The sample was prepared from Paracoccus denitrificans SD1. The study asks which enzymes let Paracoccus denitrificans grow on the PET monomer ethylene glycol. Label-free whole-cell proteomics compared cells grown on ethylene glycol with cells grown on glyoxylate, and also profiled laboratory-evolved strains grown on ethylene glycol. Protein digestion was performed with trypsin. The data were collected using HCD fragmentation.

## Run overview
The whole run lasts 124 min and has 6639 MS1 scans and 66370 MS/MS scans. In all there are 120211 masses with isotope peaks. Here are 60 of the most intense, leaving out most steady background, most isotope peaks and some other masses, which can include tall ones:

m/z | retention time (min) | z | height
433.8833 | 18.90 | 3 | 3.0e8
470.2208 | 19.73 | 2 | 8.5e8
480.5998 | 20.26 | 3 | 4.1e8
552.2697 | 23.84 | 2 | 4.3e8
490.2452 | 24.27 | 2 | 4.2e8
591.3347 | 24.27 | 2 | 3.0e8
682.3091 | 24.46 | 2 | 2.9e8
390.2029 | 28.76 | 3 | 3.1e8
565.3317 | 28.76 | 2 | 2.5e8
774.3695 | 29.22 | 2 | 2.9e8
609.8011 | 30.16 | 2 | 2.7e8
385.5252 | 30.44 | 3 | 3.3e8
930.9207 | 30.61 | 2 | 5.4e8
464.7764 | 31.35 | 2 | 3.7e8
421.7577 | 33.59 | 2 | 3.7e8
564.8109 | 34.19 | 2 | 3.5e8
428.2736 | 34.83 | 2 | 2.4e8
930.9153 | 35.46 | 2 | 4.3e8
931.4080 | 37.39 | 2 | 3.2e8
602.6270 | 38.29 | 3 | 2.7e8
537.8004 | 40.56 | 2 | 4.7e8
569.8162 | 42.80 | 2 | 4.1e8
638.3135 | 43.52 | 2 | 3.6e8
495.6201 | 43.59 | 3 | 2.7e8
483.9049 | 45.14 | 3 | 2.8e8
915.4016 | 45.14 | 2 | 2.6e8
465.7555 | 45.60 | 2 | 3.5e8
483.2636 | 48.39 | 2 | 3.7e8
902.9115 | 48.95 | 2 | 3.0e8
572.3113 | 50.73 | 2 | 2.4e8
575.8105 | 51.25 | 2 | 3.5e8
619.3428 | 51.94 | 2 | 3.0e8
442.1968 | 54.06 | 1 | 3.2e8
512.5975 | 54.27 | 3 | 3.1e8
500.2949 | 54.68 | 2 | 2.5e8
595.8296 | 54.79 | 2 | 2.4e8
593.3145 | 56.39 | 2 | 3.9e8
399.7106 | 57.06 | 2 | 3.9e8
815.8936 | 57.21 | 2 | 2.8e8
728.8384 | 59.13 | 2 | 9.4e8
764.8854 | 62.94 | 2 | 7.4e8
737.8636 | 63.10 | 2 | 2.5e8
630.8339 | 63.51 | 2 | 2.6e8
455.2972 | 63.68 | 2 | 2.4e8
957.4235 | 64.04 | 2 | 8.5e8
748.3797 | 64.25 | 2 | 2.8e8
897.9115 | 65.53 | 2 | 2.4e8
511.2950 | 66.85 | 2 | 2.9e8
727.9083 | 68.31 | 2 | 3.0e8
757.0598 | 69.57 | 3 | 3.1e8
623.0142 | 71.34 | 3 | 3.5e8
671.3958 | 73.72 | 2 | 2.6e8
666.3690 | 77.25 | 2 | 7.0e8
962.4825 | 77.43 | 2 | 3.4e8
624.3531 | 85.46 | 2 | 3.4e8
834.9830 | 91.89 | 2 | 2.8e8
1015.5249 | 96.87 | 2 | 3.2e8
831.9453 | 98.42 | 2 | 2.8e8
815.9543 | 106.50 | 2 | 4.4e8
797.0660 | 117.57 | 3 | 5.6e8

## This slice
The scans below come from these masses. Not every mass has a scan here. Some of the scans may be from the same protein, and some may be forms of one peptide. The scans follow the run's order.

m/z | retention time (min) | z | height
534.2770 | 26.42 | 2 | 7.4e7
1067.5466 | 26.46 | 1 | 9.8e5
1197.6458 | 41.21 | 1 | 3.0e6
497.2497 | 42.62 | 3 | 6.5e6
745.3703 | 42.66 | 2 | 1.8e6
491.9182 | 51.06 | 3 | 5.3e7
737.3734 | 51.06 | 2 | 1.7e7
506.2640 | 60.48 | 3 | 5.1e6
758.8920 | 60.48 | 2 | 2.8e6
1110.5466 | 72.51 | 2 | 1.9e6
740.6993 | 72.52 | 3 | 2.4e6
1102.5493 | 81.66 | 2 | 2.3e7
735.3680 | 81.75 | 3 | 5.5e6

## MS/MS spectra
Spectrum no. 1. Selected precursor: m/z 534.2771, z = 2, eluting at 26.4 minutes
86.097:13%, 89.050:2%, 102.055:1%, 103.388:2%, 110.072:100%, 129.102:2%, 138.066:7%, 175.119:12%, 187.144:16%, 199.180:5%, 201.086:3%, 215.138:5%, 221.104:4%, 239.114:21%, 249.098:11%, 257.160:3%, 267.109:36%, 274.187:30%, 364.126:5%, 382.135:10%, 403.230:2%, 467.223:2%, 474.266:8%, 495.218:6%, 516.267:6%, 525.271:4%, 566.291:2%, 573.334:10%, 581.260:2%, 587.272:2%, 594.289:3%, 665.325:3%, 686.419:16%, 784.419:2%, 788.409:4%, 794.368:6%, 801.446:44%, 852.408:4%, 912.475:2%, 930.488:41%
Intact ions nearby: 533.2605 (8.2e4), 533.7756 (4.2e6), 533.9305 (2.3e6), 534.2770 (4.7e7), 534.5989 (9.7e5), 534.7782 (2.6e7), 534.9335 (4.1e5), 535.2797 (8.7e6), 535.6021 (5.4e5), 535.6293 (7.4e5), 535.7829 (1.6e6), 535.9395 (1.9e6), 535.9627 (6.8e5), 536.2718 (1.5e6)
Identified fragments: y1 175.119, y2 274.187, y3 403.230, y4 474.266, y5 573.334, y6 686.419, y7 801.446, y8 930.488, b2 267.109, b3 382.135, b4 495.218, b5 594.289, b6 665.325, b7 794.368, y2-NH3 257.160, y7-NH3 784.419, y8-H2O 912.475, b2-H2O 249.098, b3-H2O 364.126, a2 239.114, a4 467.223, a5 566.291, precursor-H2O++ 525.271, int(AE) 201.086, imm. L/I 86.097, imm. E 102.055, imm. H 110.072
Possible identities: {"HEDLVAEVR": 0.99}
Protein: Fructose-1,6-bisphosphatase (Pden_1876, A1B377)

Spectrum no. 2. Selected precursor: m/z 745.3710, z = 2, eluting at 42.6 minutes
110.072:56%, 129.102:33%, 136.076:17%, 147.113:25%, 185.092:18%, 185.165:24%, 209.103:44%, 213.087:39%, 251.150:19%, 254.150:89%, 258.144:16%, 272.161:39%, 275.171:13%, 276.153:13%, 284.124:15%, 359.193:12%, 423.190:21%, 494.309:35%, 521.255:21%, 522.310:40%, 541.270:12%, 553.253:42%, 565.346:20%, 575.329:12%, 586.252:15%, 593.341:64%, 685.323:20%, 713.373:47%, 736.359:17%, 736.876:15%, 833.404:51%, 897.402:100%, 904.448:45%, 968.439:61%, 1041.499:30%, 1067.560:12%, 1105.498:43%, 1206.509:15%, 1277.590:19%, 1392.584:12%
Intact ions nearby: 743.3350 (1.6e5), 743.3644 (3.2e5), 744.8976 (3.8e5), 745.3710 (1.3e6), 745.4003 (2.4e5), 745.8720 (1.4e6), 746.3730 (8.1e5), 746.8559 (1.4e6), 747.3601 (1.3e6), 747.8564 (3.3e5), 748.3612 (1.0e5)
Identified fragments: y1 147.113, y2 276.153, y3 423.190, y4 586.252, y5 685.323, y7 897.402, y8 968.439, y9 1105.498, y9++ 553.253, b3 272.161, b6 593.341, b10 1067.560, y1-H2O 129.102, y2-H2O 258.144, y3-CH4SO 359.193, y7-CH4SO 833.404, y9-CH4SO 1041.499, y9-CH4SO++ 521.255, b3-H2O 254.150, b6-H2O 575.329, a6 565.346, precursor-CH4SO++ 713.373, precursor-H2O++ 736.359, int(PD-CO) 185.092, int(HA) 209.103, int(PD) 213.087, int(LH) 251.150, int(APD) 284.124, imm. H 110.072, imm. Y 136.076
Possible identities: {"GTLLHAPDVYM(ox)EK": 0.99}
Protein: Fructose-1,6-bisphosphatase (Pden_1876, A1B377)

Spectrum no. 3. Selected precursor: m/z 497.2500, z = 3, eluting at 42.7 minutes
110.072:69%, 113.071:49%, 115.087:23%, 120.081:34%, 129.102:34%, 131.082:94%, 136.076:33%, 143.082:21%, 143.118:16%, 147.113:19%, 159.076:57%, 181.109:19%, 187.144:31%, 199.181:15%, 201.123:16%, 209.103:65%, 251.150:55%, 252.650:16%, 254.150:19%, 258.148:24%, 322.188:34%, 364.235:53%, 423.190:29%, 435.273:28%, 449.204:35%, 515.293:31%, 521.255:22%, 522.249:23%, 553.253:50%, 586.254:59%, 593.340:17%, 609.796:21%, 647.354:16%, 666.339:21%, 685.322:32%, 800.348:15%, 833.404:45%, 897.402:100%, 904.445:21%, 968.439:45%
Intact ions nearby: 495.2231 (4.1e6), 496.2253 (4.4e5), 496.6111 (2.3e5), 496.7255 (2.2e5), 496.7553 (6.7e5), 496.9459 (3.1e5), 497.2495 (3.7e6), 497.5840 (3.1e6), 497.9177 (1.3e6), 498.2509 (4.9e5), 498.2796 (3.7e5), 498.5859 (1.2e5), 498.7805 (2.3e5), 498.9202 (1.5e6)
The same neutral mass as scan 2, in a different charge state and at about the same time. The peaks in common include scan 2's b6, y1, y3, y4, y5, y7, y8 and y9++.
Identified fragments: y1 147.113, y3 423.190, y4 586.254, y5 685.322, y6 800.348, y7 897.402, y7++ 449.204, y8 968.439, y9++ 553.253, y10++ 609.796, y11++ 666.339, b2 159.076, b6 593.340, y1-H2O 129.102, y2-H2O 258.148, y7-CH4SO 833.404, y8-CH4SO 904.445, y9-CH4SO++ 521.255, b3-H2O 254.150, b5-H2O++ 252.650, a2 131.082, int(HA-CO) 181.109, int(HA) 209.103, int(LH) 251.150, int(LHA) 322.188, int(LLH) 364.235, int(LLHA) 435.273, imm. H 110.072, imm. Y 136.076
Possible identities: {"GTLLHAPDVYM(ox)EK": 0.99}
Protein: Fructose-1,6-bisphosphatase (Pden_1876, A1B377)

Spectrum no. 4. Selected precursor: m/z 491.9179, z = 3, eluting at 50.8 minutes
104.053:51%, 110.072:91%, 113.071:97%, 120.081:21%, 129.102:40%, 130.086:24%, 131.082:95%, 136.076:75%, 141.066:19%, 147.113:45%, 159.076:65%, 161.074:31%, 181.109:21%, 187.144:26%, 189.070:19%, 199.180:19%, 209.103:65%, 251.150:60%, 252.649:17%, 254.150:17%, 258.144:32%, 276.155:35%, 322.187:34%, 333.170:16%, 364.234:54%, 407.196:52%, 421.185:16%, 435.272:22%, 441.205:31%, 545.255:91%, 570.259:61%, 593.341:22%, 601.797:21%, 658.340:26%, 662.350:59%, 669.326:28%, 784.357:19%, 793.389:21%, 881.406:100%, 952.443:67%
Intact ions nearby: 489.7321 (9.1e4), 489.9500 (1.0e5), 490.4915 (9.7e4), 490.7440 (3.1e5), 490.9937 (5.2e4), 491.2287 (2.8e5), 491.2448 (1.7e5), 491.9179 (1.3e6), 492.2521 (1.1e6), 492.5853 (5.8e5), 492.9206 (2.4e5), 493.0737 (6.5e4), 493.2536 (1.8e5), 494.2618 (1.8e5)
Compared with scan 2, this peptide measures about 16.00 Da lighter. Recurring here: scan 2's b6, y1 and y2. Moved by the same mass: that scan's y3 to 407.196, y4 to 570.259, y5 to 669.326, y7 to 881.406, y8 to 952.443.
Identified fragments: y1 147.113, y2 276.155, y3 407.196, y4 570.259, y5 669.326, y6 784.357, y7 881.406, y7++ 441.205, y8 952.443, y9++ 545.255, y10++ 601.797, y11++ 658.340, b2 159.076, b6 593.341, y1-H2O 129.102, y1-NH3 130.086, y2-H2O 258.144, b2-H2O 141.066, b3-H2O 254.150, b5-H2O++ 252.649, a2 131.082, int(HA-CO) 181.109, int(HA) 209.103, int(LH) 251.150, int(LHA) 322.187, int(LLH) 364.234, int(HAPD) 421.185, int(LLHA) 435.272, imm. M 104.053, imm. H 110.072, imm. Y 136.076
Possible identities: {"GTLLHAPDVYMEK": 0.99}
Protein: Fructose-1,6-bisphosphatase (Pden_1876, A1B377)

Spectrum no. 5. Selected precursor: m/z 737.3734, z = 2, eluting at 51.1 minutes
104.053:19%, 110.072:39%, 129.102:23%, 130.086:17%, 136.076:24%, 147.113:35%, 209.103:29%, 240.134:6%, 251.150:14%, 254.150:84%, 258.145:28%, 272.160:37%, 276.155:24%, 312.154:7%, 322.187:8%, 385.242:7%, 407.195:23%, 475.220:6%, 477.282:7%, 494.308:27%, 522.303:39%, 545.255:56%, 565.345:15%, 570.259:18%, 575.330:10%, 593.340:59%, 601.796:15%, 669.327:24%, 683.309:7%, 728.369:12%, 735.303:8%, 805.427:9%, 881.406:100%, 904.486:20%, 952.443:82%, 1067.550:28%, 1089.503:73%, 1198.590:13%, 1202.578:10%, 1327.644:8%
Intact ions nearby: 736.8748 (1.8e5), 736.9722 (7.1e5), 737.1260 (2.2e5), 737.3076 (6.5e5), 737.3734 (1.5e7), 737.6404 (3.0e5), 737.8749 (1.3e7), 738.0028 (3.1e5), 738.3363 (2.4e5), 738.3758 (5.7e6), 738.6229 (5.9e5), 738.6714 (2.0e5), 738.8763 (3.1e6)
Same neutral mass as scan 4, at another charge and at about the same time. The peaks in common include that scan's y2, y3, y4, y5, y7, y8, y9++ and y10++.
Identified fragments: y1 147.113, y2 276.155, y3 407.195, y4 570.259, y5 669.327, y7 881.406, y8 952.443, y9 1089.503, y9++ 545.255, y10 1202.578, y10++ 601.796, b3 272.160, b4 385.242, b5 522.303, b6 593.340, b8 805.427, b9 904.486, b10 1067.550, b11 1198.590, b12 1327.644, y1-H2O 129.102, y1-NH3 130.086, y2-H2O 258.145, b3-H2O 254.150, b6-H2O 575.330, a5 494.308, a6 565.345, precursor-H2O++ 728.369, int(HA) 209.103, int(LH) 251.150, int(PDV) 312.154, int(LHA) 322.187, int(PDVY) 475.220, int(PDVYME) 735.303, imm. M 104.053, imm. H 110.072, imm. Y 136.076
Possible identities: {"GTLLHAPDVYMEK": 0.99}
Protein: Fructose-1,6-bisphosphatase (Pden_1876, A1B377)

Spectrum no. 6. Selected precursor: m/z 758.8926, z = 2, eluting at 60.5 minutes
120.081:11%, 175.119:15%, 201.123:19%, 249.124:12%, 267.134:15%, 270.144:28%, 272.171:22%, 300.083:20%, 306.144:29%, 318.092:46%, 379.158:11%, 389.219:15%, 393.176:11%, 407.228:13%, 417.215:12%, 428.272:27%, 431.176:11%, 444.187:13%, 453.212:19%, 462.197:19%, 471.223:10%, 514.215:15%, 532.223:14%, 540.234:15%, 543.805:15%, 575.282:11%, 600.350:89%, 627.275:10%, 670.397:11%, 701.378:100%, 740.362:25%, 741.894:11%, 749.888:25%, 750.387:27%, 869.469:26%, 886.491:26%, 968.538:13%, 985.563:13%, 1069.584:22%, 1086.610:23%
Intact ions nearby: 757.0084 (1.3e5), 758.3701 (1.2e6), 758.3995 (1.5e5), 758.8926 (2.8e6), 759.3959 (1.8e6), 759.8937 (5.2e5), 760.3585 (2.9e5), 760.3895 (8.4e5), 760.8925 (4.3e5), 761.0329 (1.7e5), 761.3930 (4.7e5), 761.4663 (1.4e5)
Identified fragments: y1 175.119, y2 272.171, y3 428.272, y5 670.397, y7 886.491, y8 985.563, y9 1086.610, y9++ 543.805, y10++ 600.350, y12++ 701.378, b3 318.092, b4 431.176, b5 532.223, y7-NH3 869.469, y8-NH3 968.538, y9-NH3 1069.584, b3-H2O 300.083, b5-H2O 514.215, precursor-H2O++ 749.888, int(TV) 201.123, int(ITVC) 417.215, precursor-H2O++ M+1 750.387
Possible identities: {"DSDITVCILERPR": 0.90}
Protein: Fructose-1,6-bisphosphatase (Pden_1876, A1B377)

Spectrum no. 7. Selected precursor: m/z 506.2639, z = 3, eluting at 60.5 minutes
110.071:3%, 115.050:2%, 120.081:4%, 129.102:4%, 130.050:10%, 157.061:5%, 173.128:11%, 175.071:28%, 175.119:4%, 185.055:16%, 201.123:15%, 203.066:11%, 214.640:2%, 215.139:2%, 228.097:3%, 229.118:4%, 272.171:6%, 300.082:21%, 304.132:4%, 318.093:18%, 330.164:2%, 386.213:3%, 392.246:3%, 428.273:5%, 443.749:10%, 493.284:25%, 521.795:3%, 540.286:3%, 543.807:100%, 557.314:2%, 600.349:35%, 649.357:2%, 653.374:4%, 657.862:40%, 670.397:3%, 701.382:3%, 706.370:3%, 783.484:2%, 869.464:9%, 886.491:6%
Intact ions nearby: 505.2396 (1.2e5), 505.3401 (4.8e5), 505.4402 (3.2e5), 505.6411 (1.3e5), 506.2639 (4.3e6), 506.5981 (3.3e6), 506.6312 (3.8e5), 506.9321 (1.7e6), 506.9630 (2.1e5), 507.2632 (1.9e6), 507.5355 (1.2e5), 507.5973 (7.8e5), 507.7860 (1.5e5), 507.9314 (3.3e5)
Same neutral mass as scan 6, at another charge and at about the same time. Shared peaks include scan 6's y1, y2, y3, y5, y7, y9++, y10++ and y12++.
Identified fragments: y1 175.119, y2 272.171, y3 428.273, y3++ 214.640, y4 557.314, y5 670.397, y6 783.484, y6++ 392.246, y7 886.491, y7++ 443.749, y8++ 493.284, y9++ 543.807, y10++ 600.349, y11++ 657.862, y12++ 701.382, b2 203.066, b3 318.093, y4-NH3 540.286, y5-NH3 653.374, y7-NH3 869.464, b2-H2O 185.055, b3-H2O 300.082, a2 175.071, int(TV-CO) 173.128, int(TV) 201.123, int(IT) 215.139, int(DI) 229.118, int(TVC) 304.132, int(DIT) 330.164
Possible identities: {"DSDITVCILERPR": 0.90}
Protein: Fructose-1,6-bisphosphatase (Pden_1876, A1B377)

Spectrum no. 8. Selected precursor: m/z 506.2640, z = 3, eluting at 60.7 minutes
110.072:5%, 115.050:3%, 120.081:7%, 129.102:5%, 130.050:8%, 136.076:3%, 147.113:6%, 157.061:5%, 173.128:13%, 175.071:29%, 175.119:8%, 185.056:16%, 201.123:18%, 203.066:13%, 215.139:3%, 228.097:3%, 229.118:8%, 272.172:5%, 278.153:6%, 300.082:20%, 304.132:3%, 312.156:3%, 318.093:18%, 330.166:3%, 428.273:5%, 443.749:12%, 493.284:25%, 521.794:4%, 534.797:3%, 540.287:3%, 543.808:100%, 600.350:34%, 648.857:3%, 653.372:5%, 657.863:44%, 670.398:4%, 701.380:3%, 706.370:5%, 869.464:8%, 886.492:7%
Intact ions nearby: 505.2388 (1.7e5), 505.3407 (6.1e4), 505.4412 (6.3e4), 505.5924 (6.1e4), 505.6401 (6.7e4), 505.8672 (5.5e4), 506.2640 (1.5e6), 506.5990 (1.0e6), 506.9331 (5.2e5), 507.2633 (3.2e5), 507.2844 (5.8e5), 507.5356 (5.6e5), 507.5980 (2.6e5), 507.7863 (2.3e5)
Same precursor as scan 7 and at about the same time. Recurring here: that scan's y5, y7, y7++, y8++, y9++, y10++, y11++ and y12++.
Identified fragments: y1 175.119, y2 272.172, y3 428.273, y5 670.398, y7 886.492, y7++ 443.749, y8++ 493.284, y9++ 543.808, y10++ 600.350, y11++ 657.863, y12++ 701.380, b2 203.066, b3 318.093, y4-NH3 540.287, y5-NH3 653.372, y7-NH3 869.464, y9-H2O++ 534.797, y11-H2O++ 648.857, b2-H2O 185.056, b3-H2O 300.082, a2 175.071, int(TV-CO) 173.128, int(TV) 201.123, int(IT) 215.139, int(DI) 229.118, int(TVC) 304.132, int(DIT-H2O) 312.156, int(DIT) 330.166
Possible identities: {"DSDITVCILERPR": 0.90}
Protein: Fructose-1,6-bisphosphatase (Pden_1876, A1B377)

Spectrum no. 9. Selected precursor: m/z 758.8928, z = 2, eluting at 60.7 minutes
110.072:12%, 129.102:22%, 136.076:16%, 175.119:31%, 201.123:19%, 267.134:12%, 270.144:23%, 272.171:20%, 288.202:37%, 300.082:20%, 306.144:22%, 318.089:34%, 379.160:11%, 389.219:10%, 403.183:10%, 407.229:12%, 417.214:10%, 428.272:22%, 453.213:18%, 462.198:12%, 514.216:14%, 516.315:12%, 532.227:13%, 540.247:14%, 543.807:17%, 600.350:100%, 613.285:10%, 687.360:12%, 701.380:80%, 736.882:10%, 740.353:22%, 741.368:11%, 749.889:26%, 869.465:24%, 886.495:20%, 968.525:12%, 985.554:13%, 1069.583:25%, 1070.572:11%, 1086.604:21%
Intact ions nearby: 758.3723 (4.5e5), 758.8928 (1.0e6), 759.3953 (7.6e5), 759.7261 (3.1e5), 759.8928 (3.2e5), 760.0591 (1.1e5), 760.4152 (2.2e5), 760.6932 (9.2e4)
The same precursor as scan 6 and at about the same time. The peaks in common include that scan's y2, y3, y7, y8, y9, y9++, y10++ and y12++.
Identified fragments: y1 175.119, y2 272.171, y3 428.272, y7 886.495, y8 985.554, y9 1086.604, y9++ 543.807, y10++ 600.350, y12++ 701.380, b3 318.089, b5 532.227, y7-NH3 869.465, y8-NH3 968.525, y9-NH3 1069.583, b3-H2O 300.082, b5-H2O 514.216, b6-H2O 613.285, precursor-H2O++ 749.889, int(TV) 201.123, int(ITVC) 417.214
Possible identities: {"DSDITVCILERPR": 0.90}
Protein: Fructose-1,6-bisphosphatase (Pden_1876, A1B377)

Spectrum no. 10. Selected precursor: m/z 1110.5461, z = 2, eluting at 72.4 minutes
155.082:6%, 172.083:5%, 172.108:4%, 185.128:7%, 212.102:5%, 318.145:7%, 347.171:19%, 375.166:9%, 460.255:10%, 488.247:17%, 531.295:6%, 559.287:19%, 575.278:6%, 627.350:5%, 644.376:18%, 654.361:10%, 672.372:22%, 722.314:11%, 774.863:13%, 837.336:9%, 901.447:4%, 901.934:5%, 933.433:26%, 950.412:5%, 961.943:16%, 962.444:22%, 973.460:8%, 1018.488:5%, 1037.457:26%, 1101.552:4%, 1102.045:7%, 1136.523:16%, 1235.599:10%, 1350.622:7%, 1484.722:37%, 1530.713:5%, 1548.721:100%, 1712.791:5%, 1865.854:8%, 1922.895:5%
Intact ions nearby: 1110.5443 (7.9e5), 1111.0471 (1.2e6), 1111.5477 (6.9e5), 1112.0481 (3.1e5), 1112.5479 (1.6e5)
Identified fragments: y4 488.247, y5 575.278, y6 722.314, y7 837.336, y9 1037.457, y10 1136.523, y11 1235.599, y12 1350.622, y14 1548.721, y14++ 774.863, y17 1865.854, y17++ 933.433, y18 1922.895, y18++ 961.943, y19++ 1018.488, b2 185.128, b7 672.372, y9-CH4SO 973.460, y14-CH4SO 1484.722, y14-H2O 1530.713, b7-H2O 654.361, a7 644.376, int(GP) 155.082, int(GPG) 212.102, int(PGY) 318.145, int(GPGY) 375.166, y18++ M+1 962.444
Possible identities: {"LAIGPGYPTDVVSLDM(ox)SPSER": 0.99}
Protein: Fructose-1,6-bisphosphatase (Pden_1876, A1B377)

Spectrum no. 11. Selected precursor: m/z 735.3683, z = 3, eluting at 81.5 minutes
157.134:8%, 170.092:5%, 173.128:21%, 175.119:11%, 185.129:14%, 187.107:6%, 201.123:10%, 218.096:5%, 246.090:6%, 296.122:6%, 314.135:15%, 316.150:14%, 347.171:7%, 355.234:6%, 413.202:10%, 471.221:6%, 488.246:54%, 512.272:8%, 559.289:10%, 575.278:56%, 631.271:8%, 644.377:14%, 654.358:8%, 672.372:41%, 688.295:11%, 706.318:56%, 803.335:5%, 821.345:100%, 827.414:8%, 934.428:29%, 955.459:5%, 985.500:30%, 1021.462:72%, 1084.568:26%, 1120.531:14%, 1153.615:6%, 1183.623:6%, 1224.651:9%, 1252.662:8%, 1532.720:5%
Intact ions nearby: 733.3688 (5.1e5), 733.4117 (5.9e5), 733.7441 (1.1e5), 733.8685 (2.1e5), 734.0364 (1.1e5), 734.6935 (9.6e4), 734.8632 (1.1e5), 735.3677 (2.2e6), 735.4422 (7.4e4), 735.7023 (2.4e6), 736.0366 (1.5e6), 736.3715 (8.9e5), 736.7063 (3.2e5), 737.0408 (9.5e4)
Compared with scan 10, the neutral mass is about 15.99 Da lighter. The peaks in common include scan 10's b2, b7, y4 and y5. Moved by the same mass: that scan's y6 to 706.318, y7 to 821.345, y9 to 1021.462, y10 to 1120.531, y14 to 1532.720.
Identified fragments: y1 175.119, y4 488.246, y5 575.278, y6 706.318, y7 821.345, y8 934.428, y9 1021.462, y10 1120.531, y14 1532.720, b2 185.129, b4 355.234, b7 672.372, b10 985.500, b11 1084.568, y4-NH3 471.221, y7-H2O 803.335, b7-H2O 654.358, b13-H2O 1252.662, a2 157.134, a7 644.377, int(SL-CO) 173.128, int(VS) 187.107, int(SL) 201.123, int(PTD-H2O) 296.122, int(PTD) 314.135, int(TDV) 316.150, int(PTDV) 413.202, int(PTDVV) 512.272, int(PGYPTD) 631.271
Possible identities: {"LAIGPGYPTDVVSLDMSPSER": 0.99}
Protein: Fructose-1,6-bisphosphatase (Pden_1876, A1B377)

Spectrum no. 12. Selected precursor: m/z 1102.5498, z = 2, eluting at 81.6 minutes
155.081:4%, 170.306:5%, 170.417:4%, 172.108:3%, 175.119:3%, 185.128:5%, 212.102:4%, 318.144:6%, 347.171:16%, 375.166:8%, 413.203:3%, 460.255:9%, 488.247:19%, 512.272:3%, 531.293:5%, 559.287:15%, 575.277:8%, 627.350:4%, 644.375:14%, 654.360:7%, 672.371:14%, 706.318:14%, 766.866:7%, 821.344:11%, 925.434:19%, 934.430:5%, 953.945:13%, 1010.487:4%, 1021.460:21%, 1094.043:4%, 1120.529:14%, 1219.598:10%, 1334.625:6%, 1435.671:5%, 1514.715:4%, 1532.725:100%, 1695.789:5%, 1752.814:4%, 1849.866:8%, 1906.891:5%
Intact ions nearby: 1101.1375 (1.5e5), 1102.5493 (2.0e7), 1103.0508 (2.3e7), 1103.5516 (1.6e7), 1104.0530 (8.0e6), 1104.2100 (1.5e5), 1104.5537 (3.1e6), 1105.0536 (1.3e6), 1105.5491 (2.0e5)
Same neutral mass as scan 11, in a different charge state and at about the same time. The peaks in common include scan 11's y4, y5, y6, y7, y8, y9, y10 and y14.
Identified fragments: y1 175.119, y4 488.247, y5 575.277, y6 706.318, y7 821.344, y8 934.430, y9 1021.460, y10 1120.529, y11 1219.598, y12 1334.625, y13 1435.671, y14 1532.725, y14++ 766.866, y15 1695.789, y16 1752.814, y17 1849.866, y17++ 925.434, y18 1906.891, y18++ 953.945, y19++ 1010.487, b2 185.128, b7 672.371, y14-H2O 1514.715, b7-H2O 654.360, a7 644.375, precursor-NH3++ 1094.043, int(GP) 155.081, int(GPG) 212.102, int(PGY) 318.144, int(GPGY) 375.166, int(PTDV) 413.203, int(PTDVV) 512.272
Possible identities: {"LAIGPGYPTDVVSLDMSPSER": 0.99}
Protein: Fructose-1,6-bisphosphatase (Pden_1876, A1B377)

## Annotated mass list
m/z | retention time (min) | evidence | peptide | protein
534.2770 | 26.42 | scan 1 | HEDLVAEVR | Fructose-1,6-bisphosphatase (A1B377)
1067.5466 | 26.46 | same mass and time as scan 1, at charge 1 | HEDLVAEVR | Fructose-1,6-bisphosphatase (A1B377)
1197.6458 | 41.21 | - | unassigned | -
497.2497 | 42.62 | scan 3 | GTLLHAPDVYM(ox)EK | Fructose-1,6-bisphosphatase (A1B377)
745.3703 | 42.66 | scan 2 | GTLLHAPDVYM(ox)EK | Fructose-1,6-bisphosphatase (A1B377)
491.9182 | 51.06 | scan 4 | GTLLHAPDVYMEK | Fructose-1,6-bisphosphatase (A1B377)
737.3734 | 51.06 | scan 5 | GTLLHAPDVYMEK | Fructose-1,6-bisphosphatase (A1B377)
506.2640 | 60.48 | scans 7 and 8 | DSDITVCILERPR | Fructose-1,6-bisphosphatase (A1B377)
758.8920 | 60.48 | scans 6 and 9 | DSDITVCILERPR | Fructose-1,6-bisphosphatase (A1B377)
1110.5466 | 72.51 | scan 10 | LAIGPGYPTDVVSLDM(ox)SPSER | Fructose-1,6-bisphosphatase (A1B377)
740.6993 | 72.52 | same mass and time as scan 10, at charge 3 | LAIGPGYPTDVVSLDM(ox)SPSER | Fructose-1,6-bisphosphatase (A1B377)
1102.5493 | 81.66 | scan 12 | LAIGPGYPTDVVSLDMSPSER | Fructose-1,6-bisphosphatase (A1B377)
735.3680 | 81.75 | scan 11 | LAIGPGYPTDVVSLDMSPSER | Fructose-1,6-bisphosphatase (A1B377)

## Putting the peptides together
- Scans 1, 2, 3, 4, 5, 6, 7, 8, 9, 10, 11 and 12: 4 peptides of Fructose-1,6-bisphosphatase (Pden_1876, A1B377). These scans cover residues 117-150 and 162-183 of its 321 residues.